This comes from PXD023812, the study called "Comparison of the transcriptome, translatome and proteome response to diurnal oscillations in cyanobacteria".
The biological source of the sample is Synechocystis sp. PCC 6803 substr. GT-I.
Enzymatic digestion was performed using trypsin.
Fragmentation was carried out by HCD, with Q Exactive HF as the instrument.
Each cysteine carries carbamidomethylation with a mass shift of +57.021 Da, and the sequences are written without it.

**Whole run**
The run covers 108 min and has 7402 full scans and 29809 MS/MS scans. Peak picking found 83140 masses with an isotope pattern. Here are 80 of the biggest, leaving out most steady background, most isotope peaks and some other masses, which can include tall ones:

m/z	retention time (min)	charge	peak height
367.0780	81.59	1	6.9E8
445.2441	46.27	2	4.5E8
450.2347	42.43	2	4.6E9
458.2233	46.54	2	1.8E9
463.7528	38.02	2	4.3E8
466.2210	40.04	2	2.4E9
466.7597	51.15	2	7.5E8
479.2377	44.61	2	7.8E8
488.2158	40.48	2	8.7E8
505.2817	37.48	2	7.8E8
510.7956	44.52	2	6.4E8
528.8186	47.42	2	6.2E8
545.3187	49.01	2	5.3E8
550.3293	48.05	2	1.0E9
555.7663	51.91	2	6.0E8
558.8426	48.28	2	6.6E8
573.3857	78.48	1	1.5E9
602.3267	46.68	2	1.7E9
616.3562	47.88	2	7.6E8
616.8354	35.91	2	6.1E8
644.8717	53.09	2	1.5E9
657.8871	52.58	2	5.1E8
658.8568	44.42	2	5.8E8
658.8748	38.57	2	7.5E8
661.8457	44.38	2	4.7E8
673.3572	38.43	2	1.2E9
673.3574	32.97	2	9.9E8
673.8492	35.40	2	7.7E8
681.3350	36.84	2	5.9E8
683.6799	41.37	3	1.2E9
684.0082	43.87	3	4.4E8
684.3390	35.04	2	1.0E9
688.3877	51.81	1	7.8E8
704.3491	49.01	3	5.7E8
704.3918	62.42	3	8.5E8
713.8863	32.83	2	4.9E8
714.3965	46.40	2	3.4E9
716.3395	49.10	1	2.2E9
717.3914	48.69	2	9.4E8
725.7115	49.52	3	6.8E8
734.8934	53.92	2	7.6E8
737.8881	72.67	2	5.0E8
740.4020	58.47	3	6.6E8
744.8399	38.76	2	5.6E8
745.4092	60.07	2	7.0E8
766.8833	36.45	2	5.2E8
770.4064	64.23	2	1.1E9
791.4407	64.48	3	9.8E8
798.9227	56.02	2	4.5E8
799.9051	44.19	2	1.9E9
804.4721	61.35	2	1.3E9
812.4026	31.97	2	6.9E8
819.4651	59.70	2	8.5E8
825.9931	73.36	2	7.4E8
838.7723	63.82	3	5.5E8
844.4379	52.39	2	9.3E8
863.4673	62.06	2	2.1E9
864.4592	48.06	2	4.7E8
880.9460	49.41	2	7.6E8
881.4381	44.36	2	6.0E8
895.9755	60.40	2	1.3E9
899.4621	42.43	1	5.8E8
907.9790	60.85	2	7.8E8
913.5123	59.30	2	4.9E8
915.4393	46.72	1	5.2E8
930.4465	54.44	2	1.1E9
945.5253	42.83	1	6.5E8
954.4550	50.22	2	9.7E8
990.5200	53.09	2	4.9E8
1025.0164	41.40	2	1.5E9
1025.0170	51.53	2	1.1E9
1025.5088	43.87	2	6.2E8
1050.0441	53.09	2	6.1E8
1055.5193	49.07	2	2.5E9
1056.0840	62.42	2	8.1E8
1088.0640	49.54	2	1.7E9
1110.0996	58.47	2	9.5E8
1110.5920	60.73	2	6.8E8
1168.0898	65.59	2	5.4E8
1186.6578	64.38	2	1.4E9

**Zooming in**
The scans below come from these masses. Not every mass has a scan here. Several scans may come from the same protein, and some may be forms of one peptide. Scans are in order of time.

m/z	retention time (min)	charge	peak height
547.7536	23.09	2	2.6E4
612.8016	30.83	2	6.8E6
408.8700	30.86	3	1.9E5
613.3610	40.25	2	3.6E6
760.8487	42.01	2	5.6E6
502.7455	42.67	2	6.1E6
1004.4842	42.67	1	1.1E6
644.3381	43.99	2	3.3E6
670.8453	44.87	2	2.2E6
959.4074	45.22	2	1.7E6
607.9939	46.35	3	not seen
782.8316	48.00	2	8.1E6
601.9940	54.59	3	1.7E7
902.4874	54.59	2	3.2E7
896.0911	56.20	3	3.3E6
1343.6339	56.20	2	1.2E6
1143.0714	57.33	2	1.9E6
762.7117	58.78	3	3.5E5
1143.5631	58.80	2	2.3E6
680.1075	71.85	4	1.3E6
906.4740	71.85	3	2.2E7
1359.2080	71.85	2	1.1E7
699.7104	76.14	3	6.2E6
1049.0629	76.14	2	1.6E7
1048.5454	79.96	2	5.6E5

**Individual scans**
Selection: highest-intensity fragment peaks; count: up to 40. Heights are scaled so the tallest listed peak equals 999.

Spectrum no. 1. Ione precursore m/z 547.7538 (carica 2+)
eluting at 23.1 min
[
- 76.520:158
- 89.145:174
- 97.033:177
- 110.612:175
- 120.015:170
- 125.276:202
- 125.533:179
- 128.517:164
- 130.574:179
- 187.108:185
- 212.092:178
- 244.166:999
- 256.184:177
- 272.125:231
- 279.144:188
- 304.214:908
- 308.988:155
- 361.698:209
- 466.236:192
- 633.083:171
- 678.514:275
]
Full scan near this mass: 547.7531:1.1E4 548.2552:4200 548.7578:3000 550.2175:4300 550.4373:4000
Match: VDGVYDSDPK, uncertain
From: Uridylate kinase (pyrH, P74457), if the peptide is right
Annotation: y2 244.17 | b3 272.13 | a2 187.11

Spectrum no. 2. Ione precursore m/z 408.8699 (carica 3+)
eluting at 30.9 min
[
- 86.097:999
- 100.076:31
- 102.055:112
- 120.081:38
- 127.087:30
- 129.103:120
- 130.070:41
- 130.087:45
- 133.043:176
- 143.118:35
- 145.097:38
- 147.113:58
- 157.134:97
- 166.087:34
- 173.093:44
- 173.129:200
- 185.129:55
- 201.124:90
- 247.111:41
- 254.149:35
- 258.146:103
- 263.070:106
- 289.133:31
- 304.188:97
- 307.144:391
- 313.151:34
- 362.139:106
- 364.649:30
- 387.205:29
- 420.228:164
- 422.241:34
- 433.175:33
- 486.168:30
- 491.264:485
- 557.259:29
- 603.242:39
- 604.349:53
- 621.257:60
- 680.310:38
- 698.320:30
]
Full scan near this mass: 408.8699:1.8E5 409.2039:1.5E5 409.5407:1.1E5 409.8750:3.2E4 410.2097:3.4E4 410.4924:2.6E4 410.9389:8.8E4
Match: VM(ox)DSTAIALCK, secure
From: Uridylate kinase (pyrH, P74457)
Annotation: imm(L/I) 86.10 | y4 491.26 | y2 307.14 | imm(C(cam)) 133.04 | y3 420.23 | y1-H2O 129.10 | int M(ox)D 263.07 | b3 362.14 | int AI-CO 157.13 | b6 621.26 | y1 147.11 | int AI 185.13 | y5 604.35 | y1-NH3 130.09 | int TA 173.09 | b2 247.11 | b6-H2O 603.24 | int TA-CO 145.10 | y2-H2O 289.13 | b6-CH4SO 557.26

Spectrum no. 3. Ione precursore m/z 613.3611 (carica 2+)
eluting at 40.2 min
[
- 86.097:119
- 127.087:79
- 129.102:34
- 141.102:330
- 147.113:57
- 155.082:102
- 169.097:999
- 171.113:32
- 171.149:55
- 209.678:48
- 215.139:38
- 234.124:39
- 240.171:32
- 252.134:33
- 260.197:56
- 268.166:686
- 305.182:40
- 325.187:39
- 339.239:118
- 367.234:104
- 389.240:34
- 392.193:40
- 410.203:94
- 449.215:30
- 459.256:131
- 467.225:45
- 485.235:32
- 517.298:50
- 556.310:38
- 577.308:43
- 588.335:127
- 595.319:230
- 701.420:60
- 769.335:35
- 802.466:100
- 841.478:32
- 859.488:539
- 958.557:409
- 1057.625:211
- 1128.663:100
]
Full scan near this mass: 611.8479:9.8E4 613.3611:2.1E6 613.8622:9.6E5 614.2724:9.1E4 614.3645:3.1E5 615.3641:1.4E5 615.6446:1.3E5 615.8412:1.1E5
Match: PAVVGTIAQEIK, secure
From: Uridylate kinase (pyrH, P74457)
Annotation: b2 169.10 | b3 268.17 | y8 859.49 | y9 958.56 | a2 141.10 | y10 1057.63 | y5 588.34 | imm(L/I) 86.10 | a4 339.24 | b4 367.23 | y11 1128.66 | y7 802.47 | y6 701.42 | y1 147.11 | y2 260.20 | y4 517.30 | int TI 215.14 | y1-H2O 129.10 | y3 389.24 | a3 240.17 | y8-H2O 841.48 | int AV 171.11

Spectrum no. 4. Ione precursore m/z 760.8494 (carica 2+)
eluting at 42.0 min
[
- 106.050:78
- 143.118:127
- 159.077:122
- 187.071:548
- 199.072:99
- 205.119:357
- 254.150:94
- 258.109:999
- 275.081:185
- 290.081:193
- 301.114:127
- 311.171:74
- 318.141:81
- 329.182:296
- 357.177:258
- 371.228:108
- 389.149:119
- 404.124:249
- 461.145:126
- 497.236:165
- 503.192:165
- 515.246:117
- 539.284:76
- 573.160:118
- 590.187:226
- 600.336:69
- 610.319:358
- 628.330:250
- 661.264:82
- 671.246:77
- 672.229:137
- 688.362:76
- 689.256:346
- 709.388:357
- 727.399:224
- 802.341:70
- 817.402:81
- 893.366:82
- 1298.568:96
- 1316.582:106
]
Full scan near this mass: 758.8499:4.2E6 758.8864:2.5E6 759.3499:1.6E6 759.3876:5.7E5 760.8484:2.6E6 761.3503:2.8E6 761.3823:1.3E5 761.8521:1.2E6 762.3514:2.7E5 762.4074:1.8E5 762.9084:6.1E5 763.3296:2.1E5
Match: GEAVGTLVGENCEVS, secure
From: Uridylate kinase (pyrH, P74457)
Annotation: b3 258.11 | b2 187.07 | b7-H2O 610.32 | y2 205.12 | b8-H2O 709.39 | a4 329.18 | b4 357.18 | b7 628.33 | int ENC 404.12 | b8 727.40 | int CE 290.08 | int NC 275.08 | b6-H2O 497.24 | int NCEV 503.19 | int GEN 301.11 | int GENC 461.15 | a2 159.08 | int CEV 389.15 | b6 515.25 | int VGTL 371.23 | b13 1316.58 | b13-H2O 1298.57 | y8 893.37 | y1 106.05 | a7 600.34

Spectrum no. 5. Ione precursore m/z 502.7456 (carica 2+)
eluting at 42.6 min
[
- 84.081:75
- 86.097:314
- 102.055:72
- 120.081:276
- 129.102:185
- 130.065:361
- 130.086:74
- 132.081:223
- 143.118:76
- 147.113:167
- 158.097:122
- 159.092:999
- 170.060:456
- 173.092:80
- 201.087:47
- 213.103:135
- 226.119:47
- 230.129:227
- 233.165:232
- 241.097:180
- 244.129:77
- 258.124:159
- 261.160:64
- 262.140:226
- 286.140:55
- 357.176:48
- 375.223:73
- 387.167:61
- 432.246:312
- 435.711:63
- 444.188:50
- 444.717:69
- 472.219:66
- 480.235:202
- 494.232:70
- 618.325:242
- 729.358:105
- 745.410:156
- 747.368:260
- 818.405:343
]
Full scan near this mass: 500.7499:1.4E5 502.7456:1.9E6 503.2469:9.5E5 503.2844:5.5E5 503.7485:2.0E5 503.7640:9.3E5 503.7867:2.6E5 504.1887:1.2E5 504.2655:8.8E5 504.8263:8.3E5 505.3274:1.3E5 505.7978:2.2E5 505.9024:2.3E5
Match: WAEWGLDK, secure
From: Leucine--tRNA ligase (leuS, P73274)
Annotation: imm(W) 159.09 | y7 818.41 | imm(L/I) 86.10 | y4 432.25 | y6 747.37 | y5 618.33 | a2 230.13 | y2 262.14 | y1-H2O 129.10 | y1 147.11 | b2 258.12 | y6-H2O 729.36 | int AE-CO 173.09 | y2-H2O 244.13 | imm(K-NH3) 84.08 | y1-NH3 130.09 | y3 375.22 | imm(E) 102.06 | p-NH3 2+ 494.23 | int WGLD 472.22 | b3 387.17 | int GLD 286.14 | int AEWG 444.19 | int AE 201.09

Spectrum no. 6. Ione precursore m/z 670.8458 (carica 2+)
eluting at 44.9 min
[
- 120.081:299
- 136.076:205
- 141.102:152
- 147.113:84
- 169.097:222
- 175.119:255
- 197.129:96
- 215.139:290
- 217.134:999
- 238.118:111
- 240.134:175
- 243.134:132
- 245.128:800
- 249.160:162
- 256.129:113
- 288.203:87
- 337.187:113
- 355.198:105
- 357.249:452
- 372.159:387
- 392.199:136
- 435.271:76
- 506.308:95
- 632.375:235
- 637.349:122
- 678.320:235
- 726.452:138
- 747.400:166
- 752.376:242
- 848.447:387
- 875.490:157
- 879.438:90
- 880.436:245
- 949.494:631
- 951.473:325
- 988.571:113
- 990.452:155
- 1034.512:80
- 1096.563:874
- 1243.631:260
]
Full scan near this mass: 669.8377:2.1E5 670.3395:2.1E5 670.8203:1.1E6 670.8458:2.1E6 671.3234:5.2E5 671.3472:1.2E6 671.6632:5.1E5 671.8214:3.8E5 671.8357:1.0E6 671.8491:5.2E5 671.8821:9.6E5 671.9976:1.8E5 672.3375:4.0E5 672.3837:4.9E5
Match: PFFTTDTTAALR, secure
From: Uridylate kinase (pyrH, P74457)
Annotation: a2 217.13 | y10 1096.56 | b2 245.13 | y9 949.49 | y8 848.45 | imm(F) 120.08 | y11 1243.63 | y1 175.12 | y6 632.38 | y7 747.40 | b3 392.20 | y2 288.20

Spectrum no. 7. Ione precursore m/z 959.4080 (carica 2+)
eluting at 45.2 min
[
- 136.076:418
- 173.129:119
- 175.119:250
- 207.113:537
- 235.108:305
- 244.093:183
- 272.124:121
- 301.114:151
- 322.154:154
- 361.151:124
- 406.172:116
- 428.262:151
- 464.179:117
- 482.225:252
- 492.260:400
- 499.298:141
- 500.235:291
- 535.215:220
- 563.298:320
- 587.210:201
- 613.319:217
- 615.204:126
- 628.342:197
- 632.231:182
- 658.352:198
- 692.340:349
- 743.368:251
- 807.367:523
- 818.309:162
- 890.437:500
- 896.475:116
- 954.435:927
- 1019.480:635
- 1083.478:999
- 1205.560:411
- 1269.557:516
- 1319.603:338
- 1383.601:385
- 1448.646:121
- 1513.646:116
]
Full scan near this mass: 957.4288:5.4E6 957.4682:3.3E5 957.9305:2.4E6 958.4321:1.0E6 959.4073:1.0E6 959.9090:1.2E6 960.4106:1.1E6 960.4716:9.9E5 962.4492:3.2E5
Match: AYGNENWEFDEAGLM(ox)R, secure
From: Sll0781 protein (sll0781, Q55953)
Annotation: y9 1083.48 | y8 954.44 | y9-CH4SO 1019.48 | a2 207.11 | y7 807.37 | y10 1269.56 | y8-CH4SO 890.44 | imm(Y) 136.08 | y10-CH4SO 1205.56 | y4 492.26 | y11 1383.60 | y6 692.34 | y11-CH4SO 1319.60 | y5 563.30 | b2 235.11 | y7-CH4SO 743.37 | y1 175.12 | b5 535.22 | y6-CH4SO 628.34 | int NE 244.09 | b6-NH3 632.23 | b7-NH3 818.31 | y2 322.15 | int GNE 301.11 | y4-CH4SO 428.26 | y5-CH4SO 499.30 | y12-CH4SO 1448.65 | int YGNE 464.18 | b4 406.17

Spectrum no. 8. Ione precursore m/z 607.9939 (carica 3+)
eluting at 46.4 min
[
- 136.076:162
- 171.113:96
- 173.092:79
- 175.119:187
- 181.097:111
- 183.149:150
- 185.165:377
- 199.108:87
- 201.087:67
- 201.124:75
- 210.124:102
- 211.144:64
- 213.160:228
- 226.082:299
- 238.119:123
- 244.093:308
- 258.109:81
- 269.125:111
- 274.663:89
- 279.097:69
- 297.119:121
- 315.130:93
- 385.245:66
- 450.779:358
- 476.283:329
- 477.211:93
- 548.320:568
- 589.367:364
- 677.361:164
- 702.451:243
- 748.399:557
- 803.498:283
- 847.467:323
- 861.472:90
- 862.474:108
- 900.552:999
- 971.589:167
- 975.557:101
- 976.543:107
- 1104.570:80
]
Match: VLTAIAM(ox)QEVAEPYIR with an M+2 precursor, secure
From: Uridylate kinase (pyrH, P74457)
Annotation: y4 548.32 | y6 748.40 | a2 185.17 | y7 847.47 | b2 213.16 | y1 175.12 | y5 677.36 | imm(Y) 136.08 | y4 2+ 274.66 | y9 1104.57 | b4 385.25

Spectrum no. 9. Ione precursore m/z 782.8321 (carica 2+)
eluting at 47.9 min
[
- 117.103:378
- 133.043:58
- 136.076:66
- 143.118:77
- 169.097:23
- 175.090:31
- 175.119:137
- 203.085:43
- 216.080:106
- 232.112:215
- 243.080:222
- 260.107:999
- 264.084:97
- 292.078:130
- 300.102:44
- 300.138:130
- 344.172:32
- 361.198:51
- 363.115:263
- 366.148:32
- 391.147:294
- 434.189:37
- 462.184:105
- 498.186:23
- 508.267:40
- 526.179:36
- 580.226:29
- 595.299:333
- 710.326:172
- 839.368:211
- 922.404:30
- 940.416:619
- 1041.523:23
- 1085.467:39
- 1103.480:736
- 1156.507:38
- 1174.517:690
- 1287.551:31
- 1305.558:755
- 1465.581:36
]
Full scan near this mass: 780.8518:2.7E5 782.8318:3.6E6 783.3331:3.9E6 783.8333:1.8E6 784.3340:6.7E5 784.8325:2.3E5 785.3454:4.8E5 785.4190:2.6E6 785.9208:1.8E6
Match: VCMAYTEDSFWR, secure
From: Sll0781 protein (sll0781, Q55953)
Annotation: b2 260.11 | y10 1305.56 | y8 1103.48 | y9 1174.52 | y7 940.42 | y4 595.30 | b3 391.15 | int CMA 363.12 | a2 232.11 | y6 839.37 | y5 710.33 | y1 175.12 | int CM 292.08 | b4 462.18 | int CM-CO 264.08 | imm(Y) 136.08 | imm(C(cam)) 133.04 | y2 361.20 | int MA 203.09 | y3 508.27 | y8-H2O 1085.47 | y9-H2O 1156.51 | a4 434.19 | y11 1465.58 | int CMAY 526.18 | y2-NH3 344.17 | int MAY 366.15 | y10-H2O 1287.55 | int MA-CO 175.09 | y7-H2O 922.40

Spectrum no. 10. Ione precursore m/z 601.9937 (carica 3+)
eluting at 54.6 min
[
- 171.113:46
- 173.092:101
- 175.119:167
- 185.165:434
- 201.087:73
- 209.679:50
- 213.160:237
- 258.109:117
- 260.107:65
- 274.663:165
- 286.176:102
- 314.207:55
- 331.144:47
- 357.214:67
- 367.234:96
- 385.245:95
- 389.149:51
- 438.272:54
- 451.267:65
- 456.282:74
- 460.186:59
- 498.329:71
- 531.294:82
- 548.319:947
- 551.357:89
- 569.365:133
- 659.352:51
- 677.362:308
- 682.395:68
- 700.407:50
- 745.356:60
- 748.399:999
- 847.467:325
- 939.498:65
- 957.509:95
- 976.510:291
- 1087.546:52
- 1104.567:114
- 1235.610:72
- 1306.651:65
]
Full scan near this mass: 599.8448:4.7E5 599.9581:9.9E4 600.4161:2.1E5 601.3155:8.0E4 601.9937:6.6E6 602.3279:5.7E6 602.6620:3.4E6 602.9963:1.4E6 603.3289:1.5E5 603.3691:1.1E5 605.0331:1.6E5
Match: VLTAIAMQEVAEPYIR, secure
From: Uridylate kinase (pyrH, P74457)
Annotation: y6 748.40 | y4 548.32 | a2 185.17 | y7 847.47 | y5 677.36 | y8 976.51 | b2 213.16 | y1 175.12 | y4 2+ 274.66 | b6 569.37 | int QE 258.11 | y9 1104.57 | int LTA 286.18 | int TA 173.09 | b4-H2O 367.23 | b4 385.25 | b9 957.51 | b6-H2O 551.36 | y4-NH3 531.29 | int AE 201.09 | y10 1235.61 | b5 498.33 | b7-H2O 682.40 | int TAIA 357.21 | int MQ 260.11 | y3 451.27 | b9-H2O 939.50 | y11 1306.65 | int AMQE 460.19 | b3 314.21 | y9-NH3 1087.55 | int MQE 389.15 | y5-H2O 659.35 | b7 700.41 | int AMQ 331.14 | int VA 171.11

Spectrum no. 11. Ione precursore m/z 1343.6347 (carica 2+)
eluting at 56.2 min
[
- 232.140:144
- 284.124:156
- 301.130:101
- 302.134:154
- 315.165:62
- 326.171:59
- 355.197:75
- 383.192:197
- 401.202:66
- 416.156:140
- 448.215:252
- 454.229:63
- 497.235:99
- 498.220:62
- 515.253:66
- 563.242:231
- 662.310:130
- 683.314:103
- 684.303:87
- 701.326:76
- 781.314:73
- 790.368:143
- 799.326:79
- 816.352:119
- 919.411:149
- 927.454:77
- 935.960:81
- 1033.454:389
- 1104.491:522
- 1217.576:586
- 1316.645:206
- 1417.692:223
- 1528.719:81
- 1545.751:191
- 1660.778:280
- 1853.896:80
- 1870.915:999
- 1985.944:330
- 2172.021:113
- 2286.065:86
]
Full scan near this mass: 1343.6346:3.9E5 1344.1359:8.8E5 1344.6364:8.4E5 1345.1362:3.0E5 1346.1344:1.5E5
Match: EATVNWDPIDQTVLANEQVDSEGR, secure
From: Leucine--tRNA ligase (leuS, P73274)
Annotation: y17 1870.92 | y11 1217.58 | y10 1104.49 | y9 1033.45 | y18 1985.94 | y15 1660.78 | y4 448.22 | y5 563.24 | y13 1417.69 | y12 1316.65 | b4-H2O 383.19 | y14 1545.75 | b3-H2O 284.12 | b3 302.13 | y8 919.41 | y2 232.14 | y7 790.37 | int NWD 416.16 | y6 662.31 | b7 816.35 | y19 2172.02 | b6-H2O 683.31 | int NW 301.13 | b5-H2O 497.24 | b6-NH3 684.30 | y20 2286.07 | y14-NH3 1528.72 | y17 2+ 935.96 | y17-NH3 1853.90 | b7-NH3 799.33 | y17-NH3 2+ 927.45 | b6 701.33 | b4 401.20 | int PIDQ 454.23 | int TVN 315.17 | b5-NH3 498.22 | int DPI 326.17

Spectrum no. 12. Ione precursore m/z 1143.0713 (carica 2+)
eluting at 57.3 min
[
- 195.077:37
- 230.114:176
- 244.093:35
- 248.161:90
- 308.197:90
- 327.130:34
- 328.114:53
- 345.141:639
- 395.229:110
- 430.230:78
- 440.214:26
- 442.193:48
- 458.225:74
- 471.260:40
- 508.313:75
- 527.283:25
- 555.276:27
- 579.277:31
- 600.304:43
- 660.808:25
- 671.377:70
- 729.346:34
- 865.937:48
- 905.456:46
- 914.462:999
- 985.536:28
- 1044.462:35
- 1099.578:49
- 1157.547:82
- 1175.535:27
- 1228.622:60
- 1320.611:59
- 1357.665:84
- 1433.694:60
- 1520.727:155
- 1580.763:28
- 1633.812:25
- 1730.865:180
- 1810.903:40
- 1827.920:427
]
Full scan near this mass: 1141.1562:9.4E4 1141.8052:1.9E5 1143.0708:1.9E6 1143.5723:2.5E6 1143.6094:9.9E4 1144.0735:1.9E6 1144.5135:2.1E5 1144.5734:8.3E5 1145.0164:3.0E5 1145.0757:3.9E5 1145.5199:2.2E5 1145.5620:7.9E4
Match: TQDLPPIYEENSNLYLFTK, secure
From: Slr2122 protein (slr2122, P73989)
Annotation: y15 2+ 914.46 | b3 345.14 | y15 1827.92 | y14 1730.87 | b2 230.11 | y12 1520.73 | y3 395.23 | y2 248.16 | int LPP 308.20 | y11 1357.67 | a4 430.23 | y4 508.31 | b4 458.23 | y5 671.38 | y10 1228.62 | b3-NH3 328.11 | y9 1099.58 | y14 2+ 865.94 | y15-H2O 2+ 905.46 | int PPIYE 600.30 | y15-NH3 1810.90 | int PPIY 471.26 | int QD 244.09 | b3-H2O 327.13 | int PPIYEE 729.35 | y8 985.54 | b5 555.28 | b4-H2O 440.21 | a5 527.28 | y13 1633.81

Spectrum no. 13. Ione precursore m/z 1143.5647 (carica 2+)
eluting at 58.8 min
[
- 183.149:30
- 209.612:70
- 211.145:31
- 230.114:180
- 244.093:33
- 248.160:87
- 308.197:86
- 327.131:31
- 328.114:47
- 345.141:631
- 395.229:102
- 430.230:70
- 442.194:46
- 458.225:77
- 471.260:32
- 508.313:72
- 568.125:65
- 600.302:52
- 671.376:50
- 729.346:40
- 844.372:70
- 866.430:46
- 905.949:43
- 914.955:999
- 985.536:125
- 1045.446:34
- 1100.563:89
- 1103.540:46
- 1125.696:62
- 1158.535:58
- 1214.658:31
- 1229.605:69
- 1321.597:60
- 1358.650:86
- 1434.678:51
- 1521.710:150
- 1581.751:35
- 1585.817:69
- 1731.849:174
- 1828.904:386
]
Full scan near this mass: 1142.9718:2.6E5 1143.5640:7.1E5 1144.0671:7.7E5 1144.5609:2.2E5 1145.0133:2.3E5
Compared with scan 12, this peptide measures about 0.99 Da heavier. Shared peaks include scan 12's b2, b3, b4, y2, y3, y4, y5 and y8. Shifted by that mass: scan 12's y9 to 1100.56, y10 to 1229.61, y11 to 1358.65, y12 to 1521.71, y14 to 1731.85.
Match: TQDLPPIYEEN(deam)SNLYLFTK, secure
From: Slr2122 protein (slr2122, P73989)
Annotation: y15 2+ 914.96 | b3 345.14 | y15 1828.90 | b2 230.11 | y14 1731.85 | y12 1521.71 | y8 985.54 | y3 395.23 | y9 1100.56 | y2 248.16 | y11 1358.65 | int LPP 308.20 | b4 458.23 | y4 508.31 | a4 430.23 | y10 1229.61 | int PPIYE 600.30 | y5 671.38 | b3-NH3 328.11 | y14 2+ 866.43 | y15-H2O 2+ 905.95 | int PPIYEE 729.35 | int QD 244.09 | int PPIY 471.26 | b3-H2O 327.13 | int LP 211.15 | int LP-CO 183.15

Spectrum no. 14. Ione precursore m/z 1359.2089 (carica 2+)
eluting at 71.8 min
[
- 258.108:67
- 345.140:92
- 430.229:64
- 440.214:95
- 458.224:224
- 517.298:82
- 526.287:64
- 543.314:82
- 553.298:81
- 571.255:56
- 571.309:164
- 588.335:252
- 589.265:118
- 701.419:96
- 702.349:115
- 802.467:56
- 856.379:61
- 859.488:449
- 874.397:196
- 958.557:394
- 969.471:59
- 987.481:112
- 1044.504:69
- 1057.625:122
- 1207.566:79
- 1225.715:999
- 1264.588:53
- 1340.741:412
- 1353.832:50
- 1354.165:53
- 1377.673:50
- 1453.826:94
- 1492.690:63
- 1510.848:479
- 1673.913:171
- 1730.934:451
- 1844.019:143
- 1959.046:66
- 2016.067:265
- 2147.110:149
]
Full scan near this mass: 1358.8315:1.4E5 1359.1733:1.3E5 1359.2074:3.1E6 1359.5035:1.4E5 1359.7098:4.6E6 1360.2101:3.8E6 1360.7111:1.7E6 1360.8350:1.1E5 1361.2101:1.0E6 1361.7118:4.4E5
Against scan 3, this peptide measures about 1491.70 Da heavier. Shared peaks include scan 3's y4, y5, y6, y7, y8, y9 and y10.
Match: LSGEALMGDLGYGIDPAVVGTIAQEIK, secure
From: Uridylate kinase (pyrH, P74457)
Annotation: y12 1225.72 | y15 1510.85 | y17 1730.93 | y8 859.49 | y13 1340.74 | y9 958.56 | y20 2016.07 | y5 588.34 | b5 458.22 | b9 874.40 | y16 1673.91 | b6 571.31 | y21 2147.11 | y18 1844.02 | y10 1057.63 | b7 702.35 | b10 987.48 | y6 701.42 | b5-H2O 440.21 | y14 1453.83 | int SGEA 345.14 | y4 517.30 | a6 543.31 | b6-H2O 553.30 | b12 1207.57 | b11 1044.50 | int QE 258.11 | y19 1959.05 | a5 430.23 | b15 1492.69 | b10-H2O 969.47 | y7 802.47 | b13 1264.59 | b14 1377.67

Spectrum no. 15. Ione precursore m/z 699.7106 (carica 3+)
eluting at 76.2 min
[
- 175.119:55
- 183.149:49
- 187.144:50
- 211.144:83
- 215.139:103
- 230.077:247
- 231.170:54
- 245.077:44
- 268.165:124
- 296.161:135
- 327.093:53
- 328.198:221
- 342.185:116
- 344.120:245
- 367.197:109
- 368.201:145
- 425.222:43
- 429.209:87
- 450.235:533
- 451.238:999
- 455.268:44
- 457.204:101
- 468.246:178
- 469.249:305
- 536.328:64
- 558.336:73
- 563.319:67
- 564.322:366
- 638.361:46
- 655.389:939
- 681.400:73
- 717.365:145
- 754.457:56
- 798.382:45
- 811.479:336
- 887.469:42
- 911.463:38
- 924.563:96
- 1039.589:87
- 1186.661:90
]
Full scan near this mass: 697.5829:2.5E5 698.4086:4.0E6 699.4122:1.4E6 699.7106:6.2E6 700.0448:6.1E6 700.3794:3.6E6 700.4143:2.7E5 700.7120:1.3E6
Match: DNNIPIMIFDLGVPGNIVR, secure
From: Uridylate kinase (pyrH, P74457)
Annotation: y6 655.39 | y8 811.48 | b2 230.08 | b3 344.12 | y6 2+ 328.20 | int PIMIFD 717.37 | int PIM 342.19 | b4 457.20 | y9 924.56 | y11 1186.66 | y10 1039.59 | a4 429.21 | int IP 211.14 | y5 558.34 | y7 754.46 | y1 175.12 | b3-NH3 327.09 | int IP-CO 183.15 | y6-NH3 638.36 | b7 798.38 | int IPIM 455.27 | b8 911.46

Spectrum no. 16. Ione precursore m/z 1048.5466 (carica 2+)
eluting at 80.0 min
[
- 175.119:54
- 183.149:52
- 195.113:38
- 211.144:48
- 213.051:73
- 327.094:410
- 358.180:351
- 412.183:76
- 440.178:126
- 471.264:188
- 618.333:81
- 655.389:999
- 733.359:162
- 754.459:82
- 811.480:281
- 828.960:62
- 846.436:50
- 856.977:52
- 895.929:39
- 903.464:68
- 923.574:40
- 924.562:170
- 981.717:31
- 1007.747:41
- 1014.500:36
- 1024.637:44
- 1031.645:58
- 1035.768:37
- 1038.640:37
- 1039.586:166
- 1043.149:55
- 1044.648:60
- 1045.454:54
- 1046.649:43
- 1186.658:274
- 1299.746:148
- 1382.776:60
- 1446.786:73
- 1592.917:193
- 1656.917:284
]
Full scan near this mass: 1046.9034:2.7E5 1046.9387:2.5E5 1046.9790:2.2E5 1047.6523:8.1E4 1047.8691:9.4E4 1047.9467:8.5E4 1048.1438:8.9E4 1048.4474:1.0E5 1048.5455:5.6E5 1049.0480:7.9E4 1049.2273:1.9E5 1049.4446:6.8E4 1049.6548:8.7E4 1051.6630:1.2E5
Relative to scan 15, this peptide measures about 1.03 Da lighter. The peaks in common include that scan's y1, y6, y7, y8, y9, y10 and y11.
Match: DN(-nh3)NIPIM(ox)IFDLGVPGNIVR, uncertain; else DNN(-nh3)IPIM(ox)IFDLGVPGNIVR, outside chance
Too few site-determining ions to place the modification firmly.
From: Uridylate kinase (pyrH, P74457), if the peptide is right
Annotation (first sequence): y6 655.39 | b3 327.09 | int PIM(ox) 358.18 | y15 1656.92 | y8 811.48 | y11 1186.66 | y15-CH4SO 1592.92 | int IPIM(ox) 471.26 | y9 924.56 | y10 1039.59 | int PIM(ox)IFD 733.36 | y12 1299.75 | b4 440.18 | y7 754.46 | int PIM(ox)IF 618.33 | a4 412.18 | y13 1446.79 | b2 213.05 | y15 2+ 828.96 | y13-CH4SO 1382.78 | y1 175.12 | int IP-CO 183.15 | b8-CH4SO 846.44 | int IP 211.14

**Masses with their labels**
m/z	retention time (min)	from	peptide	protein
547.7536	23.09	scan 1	VDGVYDSDPK (uncertain)	pyrH, if the peptide is right
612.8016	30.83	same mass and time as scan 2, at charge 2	VM(ox)DSTAIALCK	pyrH
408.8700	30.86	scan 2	VM(ox)DSTAIALCK	pyrH
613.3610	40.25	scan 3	PAVVGTIAQEIK	pyrH
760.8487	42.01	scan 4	GEAVGTLVGENCEVS	pyrH
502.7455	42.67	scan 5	WAEWGLDK	leuS
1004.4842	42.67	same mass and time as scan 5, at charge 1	WAEWGLDK	leuS
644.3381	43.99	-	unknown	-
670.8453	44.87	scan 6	PFFTTDTTAALR	pyrH
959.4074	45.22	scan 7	AYGNENWEFDEAGLM(ox)R	Sll0781 protein (Q55953)
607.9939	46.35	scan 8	VLTAIAM(ox)QEVAEPYIR with an M+2 precursor	pyrH
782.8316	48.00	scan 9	VCMAYTEDSFWR	Sll0781 protein (Q55953)
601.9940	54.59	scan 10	VLTAIAMQEVAEPYIR	pyrH
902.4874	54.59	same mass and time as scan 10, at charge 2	VLTAIAMQEVAEPYIR	pyrH
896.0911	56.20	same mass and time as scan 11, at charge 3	EATVNWDPIDQTVLANEQVDSEGR	leuS
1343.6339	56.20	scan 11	EATVNWDPIDQTVLANEQVDSEGR	leuS
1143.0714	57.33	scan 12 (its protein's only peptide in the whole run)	TQDLPPIYEENSNLYLFTK	Slr2122 protein (P73989) (rests on one peptide)
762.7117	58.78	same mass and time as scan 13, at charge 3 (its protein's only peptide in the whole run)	TQDLPPIYEEN(deam)SNLYLFTK	Slr2122 protein (P73989) (rests on one peptide)
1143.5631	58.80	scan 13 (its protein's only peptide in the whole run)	TQDLPPIYEEN(deam)SNLYLFTK	Slr2122 protein (P73989) (rests on one peptide)
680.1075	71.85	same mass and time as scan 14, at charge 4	LSGEALMGDLGYGIDPAVVGTIAQEIK	pyrH
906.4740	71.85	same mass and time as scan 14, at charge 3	LSGEALMGDLGYGIDPAVVGTIAQEIK	pyrH
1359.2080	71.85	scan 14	LSGEALMGDLGYGIDPAVVGTIAQEIK	pyrH
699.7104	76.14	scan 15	DNNIPIMIFDLGVPGNIVR	pyrH
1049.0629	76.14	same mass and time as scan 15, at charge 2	DNNIPIMIFDLGVPGNIVR	pyrH
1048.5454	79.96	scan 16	DN(-nh3)NIPIM(ox)IFDLGVPGNIVR (uncertain)	pyrH, if the peptide is right

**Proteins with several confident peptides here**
- Scans 2, 3, 4, 6, 8, 10, 14 and 15: 7 peptides of Uridylate kinase (pyrH, P74457). These scans cover residues 30-56, 118-133, 155-166, 213-242 and 246-260 of its 260 residues. Scans 1 and 16 may belong here too.
- Scans 5 and 11: 2 peptides of Leucine--tRNA ligase (leuS, P73274). These scans cover residues 18-25 and 153-176 of its 869 residues.
- Scans 7 and 9: 2 peptides of Sll0781 protein (sll0781, Q55953). These scans cover residues 33-44 and 102-117 of its 155 residues.